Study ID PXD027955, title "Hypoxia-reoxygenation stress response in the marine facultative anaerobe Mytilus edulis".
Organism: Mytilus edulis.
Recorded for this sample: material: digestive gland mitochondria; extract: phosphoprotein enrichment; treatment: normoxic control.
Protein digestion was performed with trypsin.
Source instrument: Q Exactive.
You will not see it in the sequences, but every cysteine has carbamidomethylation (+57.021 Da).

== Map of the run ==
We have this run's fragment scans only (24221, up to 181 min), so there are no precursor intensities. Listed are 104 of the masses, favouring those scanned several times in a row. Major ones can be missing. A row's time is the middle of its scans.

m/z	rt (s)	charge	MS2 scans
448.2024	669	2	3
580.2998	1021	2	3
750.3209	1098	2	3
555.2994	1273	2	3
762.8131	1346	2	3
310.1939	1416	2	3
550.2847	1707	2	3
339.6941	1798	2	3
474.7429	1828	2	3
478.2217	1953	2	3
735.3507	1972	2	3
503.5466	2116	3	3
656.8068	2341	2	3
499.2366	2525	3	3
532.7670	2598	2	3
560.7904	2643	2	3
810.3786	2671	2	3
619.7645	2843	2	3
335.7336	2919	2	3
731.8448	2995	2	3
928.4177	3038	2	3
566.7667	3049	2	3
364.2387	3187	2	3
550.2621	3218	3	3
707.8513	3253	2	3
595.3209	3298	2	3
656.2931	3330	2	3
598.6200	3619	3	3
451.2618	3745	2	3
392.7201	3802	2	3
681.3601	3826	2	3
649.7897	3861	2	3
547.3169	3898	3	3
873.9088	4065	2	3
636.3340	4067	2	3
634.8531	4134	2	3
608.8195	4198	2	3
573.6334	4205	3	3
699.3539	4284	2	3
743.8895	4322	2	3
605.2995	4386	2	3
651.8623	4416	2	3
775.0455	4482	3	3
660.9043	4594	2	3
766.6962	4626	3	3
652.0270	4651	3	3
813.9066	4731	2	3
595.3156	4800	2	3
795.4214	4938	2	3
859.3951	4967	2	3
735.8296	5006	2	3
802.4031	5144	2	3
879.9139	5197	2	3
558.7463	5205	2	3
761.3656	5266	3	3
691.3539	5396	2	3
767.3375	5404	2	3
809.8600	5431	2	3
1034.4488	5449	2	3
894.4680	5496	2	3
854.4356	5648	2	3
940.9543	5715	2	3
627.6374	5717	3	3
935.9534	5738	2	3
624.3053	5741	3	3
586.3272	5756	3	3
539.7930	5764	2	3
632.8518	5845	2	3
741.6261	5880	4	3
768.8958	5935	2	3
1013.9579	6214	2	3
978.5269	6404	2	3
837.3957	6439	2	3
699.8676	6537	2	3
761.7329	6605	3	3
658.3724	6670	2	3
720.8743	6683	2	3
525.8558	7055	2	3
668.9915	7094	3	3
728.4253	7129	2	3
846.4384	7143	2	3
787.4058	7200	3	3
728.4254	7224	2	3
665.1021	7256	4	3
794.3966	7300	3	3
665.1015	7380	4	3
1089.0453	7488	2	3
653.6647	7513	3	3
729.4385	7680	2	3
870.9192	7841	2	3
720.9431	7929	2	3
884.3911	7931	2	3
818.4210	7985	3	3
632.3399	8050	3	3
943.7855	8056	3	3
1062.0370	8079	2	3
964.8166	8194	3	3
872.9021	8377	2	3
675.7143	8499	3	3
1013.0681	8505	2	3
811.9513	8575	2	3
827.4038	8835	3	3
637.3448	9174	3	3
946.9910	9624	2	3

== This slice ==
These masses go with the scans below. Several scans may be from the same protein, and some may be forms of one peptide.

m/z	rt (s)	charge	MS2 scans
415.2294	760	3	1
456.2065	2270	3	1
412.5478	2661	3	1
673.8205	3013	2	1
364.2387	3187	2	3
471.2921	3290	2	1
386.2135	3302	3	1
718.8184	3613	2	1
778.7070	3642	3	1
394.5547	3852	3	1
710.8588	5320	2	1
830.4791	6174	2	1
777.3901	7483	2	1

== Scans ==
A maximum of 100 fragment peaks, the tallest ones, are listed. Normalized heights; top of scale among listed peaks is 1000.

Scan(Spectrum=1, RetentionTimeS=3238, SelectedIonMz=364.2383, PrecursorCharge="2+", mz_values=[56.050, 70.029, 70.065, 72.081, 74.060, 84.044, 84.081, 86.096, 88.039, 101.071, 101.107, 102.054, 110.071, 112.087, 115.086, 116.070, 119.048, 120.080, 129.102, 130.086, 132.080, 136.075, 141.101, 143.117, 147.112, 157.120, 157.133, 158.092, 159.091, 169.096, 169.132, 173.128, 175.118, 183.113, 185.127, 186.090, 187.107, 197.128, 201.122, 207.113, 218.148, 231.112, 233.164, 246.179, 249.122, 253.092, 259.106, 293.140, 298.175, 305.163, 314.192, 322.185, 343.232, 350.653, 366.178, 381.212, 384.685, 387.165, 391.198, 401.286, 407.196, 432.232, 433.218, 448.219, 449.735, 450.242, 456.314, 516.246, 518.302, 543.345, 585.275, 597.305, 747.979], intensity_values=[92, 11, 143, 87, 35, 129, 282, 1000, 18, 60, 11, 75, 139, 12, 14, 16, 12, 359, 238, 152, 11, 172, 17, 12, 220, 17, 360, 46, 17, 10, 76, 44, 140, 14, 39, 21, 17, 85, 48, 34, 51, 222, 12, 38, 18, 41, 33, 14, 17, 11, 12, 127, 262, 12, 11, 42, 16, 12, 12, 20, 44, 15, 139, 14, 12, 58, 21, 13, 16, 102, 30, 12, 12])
Peptide: ALSLPVK
How sure: almost certain
Source protein: Uncharacterized protein (MEDL_27733, A0A8S3S6K8)
Fragment annotation: 70.065 -> Imm-P; 72.081 -> Imm-V; 84.081 -> Imm-K-NH3; 86.096 -> Imm-L/I; 101.107 -> Imm-K; 129.102 -> y1-H2O; 130.086 -> y1-NH3; 147.112 -> y1; 157.133 -> a2; 169.132 -> internal-PV-CO; 173.128 -> internal-LS-CO; 183.113 -> internal-LS-H2O; 185.127 -> b2; 197.128 -> internal-PV; 201.122 -> internal-LS; 246.179 -> y2; 298.175 -> internal-SLP; 343.232 -> y3; 456.314 -> y4; 543.345 -> y5

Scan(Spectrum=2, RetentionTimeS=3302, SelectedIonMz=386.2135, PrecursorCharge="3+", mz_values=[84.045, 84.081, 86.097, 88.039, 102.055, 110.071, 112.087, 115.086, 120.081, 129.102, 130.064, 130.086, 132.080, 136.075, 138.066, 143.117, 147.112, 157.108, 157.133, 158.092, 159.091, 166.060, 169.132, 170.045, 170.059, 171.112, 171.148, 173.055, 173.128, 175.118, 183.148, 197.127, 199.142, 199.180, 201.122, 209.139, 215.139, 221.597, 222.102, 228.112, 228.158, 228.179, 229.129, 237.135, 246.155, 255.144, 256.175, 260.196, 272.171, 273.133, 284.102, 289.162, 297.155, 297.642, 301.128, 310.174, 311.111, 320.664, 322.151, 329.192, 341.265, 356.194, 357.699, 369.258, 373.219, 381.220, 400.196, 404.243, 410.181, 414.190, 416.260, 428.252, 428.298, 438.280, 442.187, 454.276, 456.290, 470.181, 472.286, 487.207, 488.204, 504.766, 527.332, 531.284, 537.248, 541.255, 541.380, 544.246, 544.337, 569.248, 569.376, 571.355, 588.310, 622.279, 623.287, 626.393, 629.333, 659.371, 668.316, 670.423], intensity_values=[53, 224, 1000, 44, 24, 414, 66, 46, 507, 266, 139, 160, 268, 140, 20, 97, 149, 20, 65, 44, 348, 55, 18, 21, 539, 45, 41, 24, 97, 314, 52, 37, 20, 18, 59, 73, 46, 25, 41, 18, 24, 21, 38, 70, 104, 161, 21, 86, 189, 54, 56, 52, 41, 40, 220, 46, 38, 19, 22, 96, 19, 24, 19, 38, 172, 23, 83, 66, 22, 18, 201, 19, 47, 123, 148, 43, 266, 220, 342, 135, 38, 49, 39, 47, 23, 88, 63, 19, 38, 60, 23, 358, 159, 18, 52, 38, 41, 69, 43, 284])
Peptide: WYHVVVTPR
How sure: almost certain
Source protein: Large ribosomal subunit protein bL28m (MEDL_50776, A0A8S3TXT4)
Fragment annotation: 110.071 -> Imm-H; 112.087 -> Imm-R-NH3; 136.075 -> Imm-Y; 157.108 -> y1-H2O; 158.092 -> y1-NH3; 159.091 -> Imm-W; 175.118 -> y1; 255.144 -> y2-NH3; 272.171 -> y2; 322.151 -> a2; 356.194 -> y3-NH3; 373.219 -> y3; 400.196 -> internal-YHV; 404.243 -> y7 2+; 454.276 -> y4-H2O; 472.286 -> y4; 487.207 -> b3; 571.355 -> y5; 670.423 -> y6

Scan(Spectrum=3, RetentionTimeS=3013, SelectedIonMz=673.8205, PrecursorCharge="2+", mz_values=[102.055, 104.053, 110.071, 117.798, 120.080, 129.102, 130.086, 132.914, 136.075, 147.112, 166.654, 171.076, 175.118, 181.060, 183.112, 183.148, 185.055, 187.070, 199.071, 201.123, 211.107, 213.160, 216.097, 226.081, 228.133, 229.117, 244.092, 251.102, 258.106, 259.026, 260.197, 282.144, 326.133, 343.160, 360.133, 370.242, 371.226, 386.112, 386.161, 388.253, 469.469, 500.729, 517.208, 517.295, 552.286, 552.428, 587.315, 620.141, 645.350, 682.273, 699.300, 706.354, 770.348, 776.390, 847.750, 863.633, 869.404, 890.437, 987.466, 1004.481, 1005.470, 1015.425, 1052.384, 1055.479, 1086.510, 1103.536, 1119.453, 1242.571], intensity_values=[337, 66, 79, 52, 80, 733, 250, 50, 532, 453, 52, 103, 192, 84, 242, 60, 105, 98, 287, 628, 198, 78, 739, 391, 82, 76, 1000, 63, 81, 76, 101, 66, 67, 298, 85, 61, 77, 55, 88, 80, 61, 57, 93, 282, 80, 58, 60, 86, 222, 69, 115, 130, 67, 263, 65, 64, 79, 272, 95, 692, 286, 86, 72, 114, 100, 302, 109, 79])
Peptide: NEVNNMQEQLK
How sure: almost certain
Source protein: RRBP1 (MEDL_53555, A0A8S3U509)
Fragment annotation: 102.055 -> Imm-E; 104.053 -> Imm-M; 129.102 -> y1-H2O; 130.086 -> y1-NH3; 147.112 -> y1; 201.123 -> internal-EV-CO; 211.107 -> internal-EV-H2O; 216.097 -> a2; 226.081 -> b2-H2O; 229.117 -> internal-EV; 244.092 -> b2; 258.106 -> internal-QE; 260.197 -> y2; 326.133 -> b3-NH3; 343.160 -> b3; 360.133 -> internal-NNM; 370.242 -> y3-H2O; 371.226 -> y3-NH3; 388.253 -> y3; 517.208 -> internal-MQEQ; 517.295 -> y4; 552.286 -> y9 2+; 645.350 -> y5; 776.390 -> y6; 890.437 -> y7; 987.466 -> y8-NH3; 1004.481 -> y8; 1086.510 -> y9-NH3; 1103.536 -> y9

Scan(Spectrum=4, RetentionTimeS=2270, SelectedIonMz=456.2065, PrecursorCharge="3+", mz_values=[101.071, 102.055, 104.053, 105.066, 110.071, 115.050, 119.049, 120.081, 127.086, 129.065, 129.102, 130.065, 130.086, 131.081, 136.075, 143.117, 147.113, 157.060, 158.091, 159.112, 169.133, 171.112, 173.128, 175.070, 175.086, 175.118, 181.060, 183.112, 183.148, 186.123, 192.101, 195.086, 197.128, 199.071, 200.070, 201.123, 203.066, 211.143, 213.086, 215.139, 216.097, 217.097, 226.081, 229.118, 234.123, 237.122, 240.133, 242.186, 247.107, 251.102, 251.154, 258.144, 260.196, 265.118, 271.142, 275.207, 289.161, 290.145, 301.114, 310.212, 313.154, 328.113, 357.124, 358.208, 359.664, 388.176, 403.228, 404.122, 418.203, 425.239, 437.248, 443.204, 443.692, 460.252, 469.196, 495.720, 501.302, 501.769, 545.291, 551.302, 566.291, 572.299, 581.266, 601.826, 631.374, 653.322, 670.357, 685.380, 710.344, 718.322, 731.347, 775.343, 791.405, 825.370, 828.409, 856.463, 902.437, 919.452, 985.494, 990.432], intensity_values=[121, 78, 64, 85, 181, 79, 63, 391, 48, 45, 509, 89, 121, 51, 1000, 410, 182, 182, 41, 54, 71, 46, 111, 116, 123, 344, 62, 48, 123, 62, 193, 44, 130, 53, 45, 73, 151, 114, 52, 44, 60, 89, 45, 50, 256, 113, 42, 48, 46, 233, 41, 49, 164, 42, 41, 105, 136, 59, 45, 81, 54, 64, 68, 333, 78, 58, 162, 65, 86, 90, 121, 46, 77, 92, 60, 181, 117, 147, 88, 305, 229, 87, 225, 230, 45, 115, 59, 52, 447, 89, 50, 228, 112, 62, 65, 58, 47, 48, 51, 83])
Peptide: QDMYPDDPEKK as its M+1 isotope
How sure: more likely than not
Source protein: Large ribosomal subunit protein bL28m (MEDL_50776, A0A8S3TXT4), if the peptide is right
Fragment annotation: 101.071 -> a1; 102.055 -> Imm-E; 104.053 -> Imm-M; 129.102 -> y1-H2O; 130.086 -> y1-NH3; 136.075 -> Imm-Y; 147.113 -> y1; 216.097 -> a2; 226.081 -> b2-H2O; 251.154 -> y4 2+; 275.207 -> y2; 357.124 -> b3-H2O; 501.302 -> y4; 731.347 -> y6; 828.409 -> y7

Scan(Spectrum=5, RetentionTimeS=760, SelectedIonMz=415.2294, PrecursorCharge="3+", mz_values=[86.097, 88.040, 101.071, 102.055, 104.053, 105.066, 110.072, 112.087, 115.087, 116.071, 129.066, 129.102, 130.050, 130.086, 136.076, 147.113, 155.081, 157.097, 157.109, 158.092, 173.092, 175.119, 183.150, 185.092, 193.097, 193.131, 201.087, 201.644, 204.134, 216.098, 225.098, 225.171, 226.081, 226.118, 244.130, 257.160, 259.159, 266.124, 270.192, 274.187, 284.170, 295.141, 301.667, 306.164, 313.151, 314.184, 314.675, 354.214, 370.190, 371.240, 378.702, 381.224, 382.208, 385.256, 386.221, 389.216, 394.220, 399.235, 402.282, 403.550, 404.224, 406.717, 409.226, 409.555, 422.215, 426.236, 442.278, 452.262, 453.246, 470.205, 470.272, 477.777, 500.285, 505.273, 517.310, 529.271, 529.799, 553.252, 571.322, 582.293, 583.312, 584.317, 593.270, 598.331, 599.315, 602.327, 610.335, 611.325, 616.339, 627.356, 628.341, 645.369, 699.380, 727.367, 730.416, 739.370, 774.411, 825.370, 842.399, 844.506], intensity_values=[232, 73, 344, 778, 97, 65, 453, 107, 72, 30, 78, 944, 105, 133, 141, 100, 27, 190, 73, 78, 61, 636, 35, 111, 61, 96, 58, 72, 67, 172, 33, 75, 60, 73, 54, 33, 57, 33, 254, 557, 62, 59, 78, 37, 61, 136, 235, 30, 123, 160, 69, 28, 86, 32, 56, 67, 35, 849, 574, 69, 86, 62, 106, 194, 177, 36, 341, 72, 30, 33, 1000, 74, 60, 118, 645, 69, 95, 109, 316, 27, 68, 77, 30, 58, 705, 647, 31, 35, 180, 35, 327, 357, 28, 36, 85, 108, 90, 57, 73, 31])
Peptide: RLEAEQDKVR
How sure: almost certain
Source protein: RRBP1 (MEDL_53555, A0A8S3U509)
Fragment annotation: 86.097 -> Imm-L/I; 88.040 -> Imm-D; 101.071 -> Imm-Q; 102.055 -> Imm-E; 112.087 -> Imm-R-NH3; 157.109 -> y1-H2O; 158.092 -> y1-NH3; 173.092 -> internal-EA-CO; 175.119 -> y1; 193.131 -> y3-NH3 2+; 201.087 -> internal-EA; 201.644 -> y3 2+; 244.130 -> internal-DK; 257.160 -> y2-NH3; 259.159 -> y4 2+; 270.192 -> b2; 274.187 -> y2; 314.184 -> y5-H2O 2+; 314.675 -> y5-NH3 2+; 371.240 -> a3; 378.702 -> y6-H2O 2+; 381.224 -> b3-H2O; 382.208 -> b3-NH3; 385.256 -> y3-NH3; 399.235 -> b3; 402.282 -> y3; 409.226 -> precursor-H2O 3+; 409.555 -> precursor-NH3 3+; 442.278 -> a4; 452.262 -> b4-H2O; 453.246 -> b4-NH3; 470.272 -> b4; 500.285 -> y4-NH3; 517.310 -> y4; 571.322 -> a5; 582.293 -> b5-NH3; 599.315 -> b5; 627.356 -> y5-H2O; 628.341 -> y5-NH3; 645.369 -> y5; 699.380 -> a6; 727.367 -> b6; 774.411 -> y6; 825.370 -> b7-NH3; 842.399 -> b7

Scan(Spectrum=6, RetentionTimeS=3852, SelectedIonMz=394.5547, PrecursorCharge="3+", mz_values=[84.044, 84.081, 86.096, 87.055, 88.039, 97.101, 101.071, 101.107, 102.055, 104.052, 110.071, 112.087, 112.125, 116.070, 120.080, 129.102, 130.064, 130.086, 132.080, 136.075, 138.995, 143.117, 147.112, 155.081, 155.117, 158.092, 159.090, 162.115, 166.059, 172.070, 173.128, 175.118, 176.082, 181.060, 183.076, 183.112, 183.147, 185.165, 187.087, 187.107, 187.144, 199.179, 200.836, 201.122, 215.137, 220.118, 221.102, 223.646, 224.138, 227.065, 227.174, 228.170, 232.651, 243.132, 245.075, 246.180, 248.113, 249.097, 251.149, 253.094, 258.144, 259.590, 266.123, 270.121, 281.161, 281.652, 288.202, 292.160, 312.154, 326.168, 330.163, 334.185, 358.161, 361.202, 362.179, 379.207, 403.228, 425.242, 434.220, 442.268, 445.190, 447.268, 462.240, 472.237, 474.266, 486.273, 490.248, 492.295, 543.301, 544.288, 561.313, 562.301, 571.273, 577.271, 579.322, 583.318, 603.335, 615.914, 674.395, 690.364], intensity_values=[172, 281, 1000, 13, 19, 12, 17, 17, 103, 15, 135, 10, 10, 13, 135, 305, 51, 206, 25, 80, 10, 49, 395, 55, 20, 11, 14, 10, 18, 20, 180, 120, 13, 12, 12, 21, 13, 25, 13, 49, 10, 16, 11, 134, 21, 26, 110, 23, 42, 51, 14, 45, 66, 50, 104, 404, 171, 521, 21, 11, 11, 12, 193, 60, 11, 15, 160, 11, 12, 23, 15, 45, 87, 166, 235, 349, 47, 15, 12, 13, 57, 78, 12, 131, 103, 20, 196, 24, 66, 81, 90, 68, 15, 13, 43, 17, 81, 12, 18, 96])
Peptide: none found

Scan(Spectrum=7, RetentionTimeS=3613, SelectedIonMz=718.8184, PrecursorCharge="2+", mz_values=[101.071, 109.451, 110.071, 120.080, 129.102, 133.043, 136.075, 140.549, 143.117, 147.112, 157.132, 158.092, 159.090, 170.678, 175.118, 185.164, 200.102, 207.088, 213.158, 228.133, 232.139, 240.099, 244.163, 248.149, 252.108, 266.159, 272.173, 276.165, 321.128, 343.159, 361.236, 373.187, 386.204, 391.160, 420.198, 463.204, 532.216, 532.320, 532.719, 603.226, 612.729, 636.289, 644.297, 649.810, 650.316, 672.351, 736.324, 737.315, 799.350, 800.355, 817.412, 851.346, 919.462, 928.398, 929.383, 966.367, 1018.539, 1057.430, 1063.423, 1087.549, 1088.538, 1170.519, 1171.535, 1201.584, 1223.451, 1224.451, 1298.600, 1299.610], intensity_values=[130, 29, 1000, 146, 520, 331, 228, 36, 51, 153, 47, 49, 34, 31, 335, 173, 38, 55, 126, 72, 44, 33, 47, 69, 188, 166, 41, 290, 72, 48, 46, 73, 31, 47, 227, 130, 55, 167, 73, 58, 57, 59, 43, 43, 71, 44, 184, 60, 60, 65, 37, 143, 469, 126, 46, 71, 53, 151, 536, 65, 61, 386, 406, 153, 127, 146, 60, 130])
Peptide: IVCPDDCLCAGR as its M+1 isotope
How sure: highly likely
Source protein: Uncharacterized protein (MEDL_62856, A0A8S3V091)
Fragment annotation: 133.043 -> Imm-C(cam); 158.092 -> y1-NH3; 175.118 -> y1; 185.164 -> a2; 213.158 -> b2; 232.139 -> y2; 373.187 -> b3; 463.204 -> y4; 532.216 -> y9 2+; 532.719 -> y9 2+ M+1; 603.226 -> y10-H2O 2+; 736.324 -> y6; 851.346 -> y7; 966.367 -> y8; 1063.423 -> y9; 1223.451 -> y10; 1224.451 -> y10 M+1

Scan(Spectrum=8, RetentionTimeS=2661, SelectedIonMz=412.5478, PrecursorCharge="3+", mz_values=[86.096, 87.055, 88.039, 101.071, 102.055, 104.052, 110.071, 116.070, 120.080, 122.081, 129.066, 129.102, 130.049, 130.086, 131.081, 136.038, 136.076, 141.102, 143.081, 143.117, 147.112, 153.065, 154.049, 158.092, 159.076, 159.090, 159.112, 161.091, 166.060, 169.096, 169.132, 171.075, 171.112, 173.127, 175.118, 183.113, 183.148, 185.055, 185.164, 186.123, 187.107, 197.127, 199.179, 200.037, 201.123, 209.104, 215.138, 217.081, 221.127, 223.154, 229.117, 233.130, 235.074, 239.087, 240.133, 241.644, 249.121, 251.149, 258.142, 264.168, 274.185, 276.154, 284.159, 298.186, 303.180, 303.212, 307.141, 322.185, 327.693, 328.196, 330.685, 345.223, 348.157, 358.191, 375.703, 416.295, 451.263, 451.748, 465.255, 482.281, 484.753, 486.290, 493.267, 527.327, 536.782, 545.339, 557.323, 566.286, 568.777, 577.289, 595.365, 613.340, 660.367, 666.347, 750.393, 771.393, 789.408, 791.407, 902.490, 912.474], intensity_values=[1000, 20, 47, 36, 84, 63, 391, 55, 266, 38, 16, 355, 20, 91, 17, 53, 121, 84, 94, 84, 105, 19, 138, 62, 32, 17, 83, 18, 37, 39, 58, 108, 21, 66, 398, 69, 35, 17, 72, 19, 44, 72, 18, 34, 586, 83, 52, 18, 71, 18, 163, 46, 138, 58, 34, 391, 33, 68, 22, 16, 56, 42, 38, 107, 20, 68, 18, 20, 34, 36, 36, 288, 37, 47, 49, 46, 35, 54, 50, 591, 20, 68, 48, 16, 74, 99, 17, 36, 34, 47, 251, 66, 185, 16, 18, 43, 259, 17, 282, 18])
Peptide: VSM(+15.99)LEDEIKR
How sure: almost certain
Source protein: glutamine--fructose-6-phosphate transaminase (isomerizing) (MEDL_32506, A0A8S3SJS4)
Fragment annotation: 86.096 -> Imm-L/I; 88.039 -> Imm-D; 102.055 -> Imm-E; 104.052 -> Imm-M; 158.092 -> y1-NH3; 159.112 -> a2; 169.096 -> b2-H2O; 175.118 -> y1; 187.107 -> b2; 264.168 -> y4-H2O 2+; 303.212 -> y2; 330.685 -> y5 2+; 348.157 -> internal-SM(+15.99)L; 416.295 -> y3; 451.748 -> y7 2+; 527.327 -> y4-H2O; 536.782 -> y9-CH4SO 2+; 545.339 -> y4; 568.777 -> y9 2+; 660.367 -> y5; 771.393 -> y6-H2O; 789.408 -> y6; 902.490 -> y7

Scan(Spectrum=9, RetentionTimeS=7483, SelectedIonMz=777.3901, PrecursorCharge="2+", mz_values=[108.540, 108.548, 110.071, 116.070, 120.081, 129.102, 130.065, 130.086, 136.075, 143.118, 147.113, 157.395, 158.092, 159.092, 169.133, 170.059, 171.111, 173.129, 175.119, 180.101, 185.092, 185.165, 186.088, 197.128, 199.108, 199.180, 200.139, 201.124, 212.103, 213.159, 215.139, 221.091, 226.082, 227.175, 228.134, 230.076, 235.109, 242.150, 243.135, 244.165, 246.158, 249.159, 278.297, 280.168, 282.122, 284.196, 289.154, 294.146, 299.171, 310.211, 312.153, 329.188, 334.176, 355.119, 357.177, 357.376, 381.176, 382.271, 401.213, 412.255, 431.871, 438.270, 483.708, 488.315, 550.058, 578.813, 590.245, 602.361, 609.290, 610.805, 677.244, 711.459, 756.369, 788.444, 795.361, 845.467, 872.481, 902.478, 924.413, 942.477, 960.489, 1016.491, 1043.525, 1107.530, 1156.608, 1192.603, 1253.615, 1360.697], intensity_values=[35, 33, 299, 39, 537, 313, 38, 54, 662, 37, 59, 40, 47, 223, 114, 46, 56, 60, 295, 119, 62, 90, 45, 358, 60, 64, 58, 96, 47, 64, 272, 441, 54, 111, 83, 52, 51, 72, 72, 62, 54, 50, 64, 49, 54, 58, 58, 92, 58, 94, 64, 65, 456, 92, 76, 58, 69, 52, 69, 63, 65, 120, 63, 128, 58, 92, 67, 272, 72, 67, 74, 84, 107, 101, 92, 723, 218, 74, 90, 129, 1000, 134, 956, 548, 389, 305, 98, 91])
Peptide: YGLLM(+15.99)DGWNSLIR
How sure: almost certain
Source protein: Phosphatidylinositol-3-phosphatase SAC1 (MEDL_58254, A0A8S3UIQ5)
Fragment annotation: 136.075 -> Imm-Y; 158.092 -> y1-NH3; 159.092 -> Imm-W; 175.119 -> y1; 221.091 -> b2; 284.196 -> internal-GLL; 334.176 -> b3; 488.315 -> y4; 578.813 -> y10-CH4SO 2+; 602.361 -> y5; 610.805 -> y10 2+; 788.444 -> y6; 845.467 -> y7; 942.477 -> y8-H2O; 960.489 -> y8; 1043.525 -> y9-CH4SO; 1107.530 -> y9; 1156.608 -> y10-CH4SO

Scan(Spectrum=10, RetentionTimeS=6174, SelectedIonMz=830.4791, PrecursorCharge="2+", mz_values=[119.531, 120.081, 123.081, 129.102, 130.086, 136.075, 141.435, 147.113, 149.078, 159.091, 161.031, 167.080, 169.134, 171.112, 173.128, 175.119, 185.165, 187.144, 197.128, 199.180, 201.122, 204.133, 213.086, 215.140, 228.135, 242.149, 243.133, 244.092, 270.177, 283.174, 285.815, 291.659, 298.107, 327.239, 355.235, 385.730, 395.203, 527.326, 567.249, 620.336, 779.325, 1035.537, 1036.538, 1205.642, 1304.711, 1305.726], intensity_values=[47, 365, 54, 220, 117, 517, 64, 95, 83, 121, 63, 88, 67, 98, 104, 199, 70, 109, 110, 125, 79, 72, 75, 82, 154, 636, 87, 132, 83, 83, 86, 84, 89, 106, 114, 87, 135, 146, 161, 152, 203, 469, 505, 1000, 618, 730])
Peptide: GALIVGITNTVGSTISR as its M+1 isotope
How sure: highly likely
Source protein: glutamine--fructose-6-phosphate transaminase (isomerizing) (MEDL_32506, A0A8S3SJS4)
Fragment annotation: 175.119 -> y1; 242.149 -> b3; 327.239 -> a4; 355.235 -> b4; 620.336 -> y6; 1035.537 -> y10; 1036.538 -> y10 M+1; 1205.642 -> y12; 1304.711 -> y13; 1305.726 -> y13 M+1

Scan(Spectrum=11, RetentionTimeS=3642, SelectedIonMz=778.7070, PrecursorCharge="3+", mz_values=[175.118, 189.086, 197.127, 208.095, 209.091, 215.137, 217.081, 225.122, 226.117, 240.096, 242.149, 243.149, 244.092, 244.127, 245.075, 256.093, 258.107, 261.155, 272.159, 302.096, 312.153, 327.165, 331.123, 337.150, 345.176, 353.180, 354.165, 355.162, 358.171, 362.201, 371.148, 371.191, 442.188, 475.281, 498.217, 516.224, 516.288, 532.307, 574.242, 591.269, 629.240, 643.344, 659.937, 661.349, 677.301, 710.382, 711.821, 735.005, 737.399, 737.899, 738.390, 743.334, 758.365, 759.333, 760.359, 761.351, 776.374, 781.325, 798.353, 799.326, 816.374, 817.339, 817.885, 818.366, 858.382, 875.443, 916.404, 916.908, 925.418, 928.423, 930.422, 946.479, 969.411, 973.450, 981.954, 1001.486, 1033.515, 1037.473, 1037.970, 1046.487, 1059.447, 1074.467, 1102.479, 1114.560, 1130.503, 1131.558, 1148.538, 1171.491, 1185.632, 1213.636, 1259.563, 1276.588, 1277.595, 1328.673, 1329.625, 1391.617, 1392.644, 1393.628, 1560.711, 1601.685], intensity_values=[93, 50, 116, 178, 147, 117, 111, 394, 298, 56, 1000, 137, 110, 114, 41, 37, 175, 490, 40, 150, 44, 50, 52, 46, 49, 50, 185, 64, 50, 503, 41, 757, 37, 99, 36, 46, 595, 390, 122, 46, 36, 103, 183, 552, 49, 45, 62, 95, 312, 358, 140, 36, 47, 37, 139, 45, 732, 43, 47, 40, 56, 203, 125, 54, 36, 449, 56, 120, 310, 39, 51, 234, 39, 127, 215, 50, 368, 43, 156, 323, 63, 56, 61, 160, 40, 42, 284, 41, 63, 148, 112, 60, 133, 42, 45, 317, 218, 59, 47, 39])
Peptide: LQEISENKDQDSAVDEGLTNK as its M+1 isotope
How sure: almost certain
Source protein: Large ribosomal subunit protein bL28m (MEDL_50776, A0A8S3TXT4)
Fragment annotation: 189.086 -> internal-SE-CO; 197.127 -> internal-LT-H2O; 215.137 -> internal-LT; 217.081 -> internal-SE; 225.122 -> b2-NH3; 240.096 -> internal-QE-H2O; 242.149 -> b2; 244.092 -> internal-EN; 244.127 -> y2-NH3; 245.075 -> internal-DE; 258.107 -> internal-QE; 261.155 -> y2; 272.159 -> internal-GLT; 302.096 -> internal-DEG; 331.123 -> internal-SEN; 345.176 -> y3-NH3; 353.180 -> b3-H2O; 354.165 -> b3-NH3; 358.171 -> internal-NKD; 362.201 -> y3; 371.191 -> b3; 475.281 -> y4; 532.307 -> y5; 643.344 -> y6-H2O; 661.349 -> y6; 758.365 -> y7-H2O; 760.359 -> y14 2+; 776.374 -> y7; 875.443 -> y8; 916.908 -> y17-NH3 2+; 925.418 -> y17 2+; 946.479 -> y9; 973.450 -> y18-NH3 2+; 981.954 -> y18 2+; 1033.515 -> y10; 1037.473 -> y19-H2O 2+; 1037.970 -> y19-NH3 2+; 1046.487 -> y19 2+; 1148.538 -> y11; 1259.563 -> y12-NH3; 1276.588 -> y12; 1277.595 -> y12 M+1; 1391.617 -> y13

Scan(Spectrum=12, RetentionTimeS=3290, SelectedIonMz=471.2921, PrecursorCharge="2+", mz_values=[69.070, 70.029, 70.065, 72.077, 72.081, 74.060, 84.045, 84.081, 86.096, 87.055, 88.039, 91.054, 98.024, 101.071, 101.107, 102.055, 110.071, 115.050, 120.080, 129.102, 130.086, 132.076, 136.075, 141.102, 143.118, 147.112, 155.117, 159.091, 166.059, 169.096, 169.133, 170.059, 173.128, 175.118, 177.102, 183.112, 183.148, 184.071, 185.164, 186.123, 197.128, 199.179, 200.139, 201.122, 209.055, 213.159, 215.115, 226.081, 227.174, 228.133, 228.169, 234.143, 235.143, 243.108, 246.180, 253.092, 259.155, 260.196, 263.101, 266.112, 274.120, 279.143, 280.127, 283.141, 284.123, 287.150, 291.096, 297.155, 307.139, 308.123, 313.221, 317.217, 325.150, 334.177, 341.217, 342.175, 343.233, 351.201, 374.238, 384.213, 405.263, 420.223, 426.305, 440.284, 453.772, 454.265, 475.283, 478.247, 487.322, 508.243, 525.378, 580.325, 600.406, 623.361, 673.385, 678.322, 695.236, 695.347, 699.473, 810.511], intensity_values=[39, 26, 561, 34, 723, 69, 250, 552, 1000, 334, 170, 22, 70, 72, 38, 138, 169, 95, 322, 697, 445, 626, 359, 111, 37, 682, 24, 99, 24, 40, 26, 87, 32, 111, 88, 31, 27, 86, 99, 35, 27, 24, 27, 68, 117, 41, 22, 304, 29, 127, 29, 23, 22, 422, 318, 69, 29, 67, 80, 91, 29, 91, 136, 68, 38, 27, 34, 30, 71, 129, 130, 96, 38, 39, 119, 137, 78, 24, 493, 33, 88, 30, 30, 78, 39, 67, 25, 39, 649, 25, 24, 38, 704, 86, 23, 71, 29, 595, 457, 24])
Peptide: NQVILGGIK
How sure: almost certain
Source protein: glutamine--fructose-6-phosphate transaminase (isomerizing) (MEDL_32506, A0A8S3SJS4)
Fragment annotation: 72.081 -> Imm-V; 84.045 -> Imm-Q-NH3; 84.081 -> Imm-K-NH3; 86.096 -> Imm-L/I; 87.055 -> a1; 101.071 -> Imm-Q; 101.107 -> Imm-K; 115.050 -> internal-GG; 129.102 -> y1-H2O; 130.086 -> y1-NH3; 147.112 -> y1; 185.164 -> internal-VI-CO; 199.179 -> internal-IL-CO; 200.139 -> internal-QV-CO; 213.159 -> internal-VI; 215.115 -> a2; 226.081 -> b2-NH3; 227.174 -> internal-IL; 228.133 -> internal-QV; 243.108 -> b2; 260.196 -> y2; 317.217 -> y3; 325.150 -> b3-NH3; 341.217 -> internal-QVI; 342.175 -> b3; 374.238 -> y4; 487.322 -> y5; 600.406 -> y6; 699.473 -> y7; 810.511 -> y8-NH3

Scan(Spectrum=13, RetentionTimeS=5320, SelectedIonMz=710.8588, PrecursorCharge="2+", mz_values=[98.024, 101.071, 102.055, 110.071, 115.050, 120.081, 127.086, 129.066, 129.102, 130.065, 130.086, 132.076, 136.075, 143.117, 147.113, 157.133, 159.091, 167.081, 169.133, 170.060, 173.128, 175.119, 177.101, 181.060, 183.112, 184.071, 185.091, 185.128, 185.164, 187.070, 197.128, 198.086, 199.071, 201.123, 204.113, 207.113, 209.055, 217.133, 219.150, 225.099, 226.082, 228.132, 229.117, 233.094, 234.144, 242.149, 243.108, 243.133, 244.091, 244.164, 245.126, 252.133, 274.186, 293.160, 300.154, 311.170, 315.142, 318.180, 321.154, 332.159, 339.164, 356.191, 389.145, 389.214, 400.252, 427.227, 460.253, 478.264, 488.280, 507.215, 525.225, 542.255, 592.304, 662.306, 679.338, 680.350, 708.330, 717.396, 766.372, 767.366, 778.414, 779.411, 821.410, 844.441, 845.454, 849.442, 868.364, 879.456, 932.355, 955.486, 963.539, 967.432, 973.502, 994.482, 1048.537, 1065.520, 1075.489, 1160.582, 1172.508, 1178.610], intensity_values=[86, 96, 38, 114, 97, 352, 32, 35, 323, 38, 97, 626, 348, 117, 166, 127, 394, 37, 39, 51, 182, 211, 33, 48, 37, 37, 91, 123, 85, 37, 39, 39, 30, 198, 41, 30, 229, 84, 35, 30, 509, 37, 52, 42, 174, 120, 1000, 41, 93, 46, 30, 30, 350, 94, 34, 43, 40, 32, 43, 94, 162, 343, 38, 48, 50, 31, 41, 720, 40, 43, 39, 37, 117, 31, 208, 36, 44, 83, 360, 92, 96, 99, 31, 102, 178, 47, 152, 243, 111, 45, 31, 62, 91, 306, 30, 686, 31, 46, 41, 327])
Peptide: NQIADLSSNPFSK
How sure: almost certain
Source protein: Uncharacterized protein (MEDL_62856, A0A8S3V091)
Fragment annotation: 101.071 -> Imm-Q; 120.081 -> Imm-F; 129.102 -> y1-H2O; 130.086 -> y1-NH3; 147.113 -> y1; 157.133 -> internal-IA-CO; 173.128 -> internal-LS-CO; 183.112 -> internal-LS-H2O; 185.128 -> internal-IA; 187.070 -> internal-AD; 201.123 -> internal-LS; 217.133 -> internal-PF-CO; 225.099 -> b2-H2O; 226.082 -> b2-NH3; 229.117 -> internal-DL; 234.144 -> y2; 242.149 -> internal-QI; 243.108 -> b2; 245.126 -> internal-PF; 300.154 -> internal-IAD; 332.159 -> internal-PFS; 339.164 -> b3-NH3; 356.191 -> b3; 427.227 -> b4; 460.253 -> y4-H2O; 478.264 -> y4; 525.225 -> b5-NH3; 542.255 -> b5; 592.304 -> y5; 662.306 -> y6-NH3; 679.338 -> y6; 766.372 -> y7; 879.456 -> y8; 994.482 -> y9; 1065.520 -> y10; 1160.582 -> y11-H2O; 1178.610 -> y11

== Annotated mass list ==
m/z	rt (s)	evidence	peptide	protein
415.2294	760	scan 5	RLEAEQDKVR	RRBP1 (A0A8S3U509)
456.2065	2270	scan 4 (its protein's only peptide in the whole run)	QDMYPDDPEKK as its M+1 isotope (uncertain)	Large ribosomal subunit protein bL28m (A0A8S3TXT4), if the peptide is right (rests on one peptide)
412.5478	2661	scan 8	VSM(+15.99)LEDEIKR	glutamine--fructose-6-phosphate transaminase (isomerizing) (A0A8S3SJS4)
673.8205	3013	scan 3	NEVNNMQEQLK	RRBP1 (A0A8S3U509)
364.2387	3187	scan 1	ALSLPVK	Uncharacterized protein (A0A8S3S6K8)
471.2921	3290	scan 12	NQVILGGIK	glutamine--fructose-6-phosphate transaminase (isomerizing) (A0A8S3SJS4)
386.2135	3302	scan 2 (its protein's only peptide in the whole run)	WYHVVVTPR	Large ribosomal subunit protein bL28m (A0A8S3TXT4) (rests on one peptide)
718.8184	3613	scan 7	IVCPDDCLCAGR as its M+1 isotope	Uncharacterized protein (A0A8S3V091)
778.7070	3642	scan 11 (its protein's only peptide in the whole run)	LQEISENKDQDSAVDEGLTNK as its M+1 isotope	Large ribosomal subunit protein bL28m (A0A8S3TXT4) (rests on one peptide)
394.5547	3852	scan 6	unlabelled	-
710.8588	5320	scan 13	NQIADLSSNPFSK	Uncharacterized protein (A0A8S3V091)
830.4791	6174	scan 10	GALIVGITNTVGSTISR as its M+1 isotope	glutamine--fructose-6-phosphate transaminase (isomerizing) (A0A8S3SJS4)
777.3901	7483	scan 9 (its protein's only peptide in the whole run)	YGLLM(+15.99)DGWNSLIR	Phosphatidylinositol-3-phosphatase SAC1 (A0A8S3UIQ5) (rests on one peptide)

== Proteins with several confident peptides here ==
- Scans 2 and 11: 2 peptides of Large ribosomal subunit protein bL28m (MEDL_50776, A0A8S3TXT4). These scans cover residues 154-162 and 270-290 of its 333 residues. Scan 4 may belong here too.
- Scans 3 and 5: 2 peptides of RRBP1 (MEDL_53555, A0A8S3U509). These scans cover residues 69-78 and 664-674 of its 1020 residues.
- Scans 7 and 13: 2 peptides of Uncharacterized protein (MEDL_62856, A0A8S3V091). These scans cover residues 23-34 and 62-74 of its 313 residues.
- Scans 8, 10 and 12: 3 peptides of glutamine--fructose-6-phosphate transaminase (isomerizing) (MEDL_32506, A0A8S3SJS4). These scans cover residues 35-44, 335-343 and 426-442 of its 503 residues.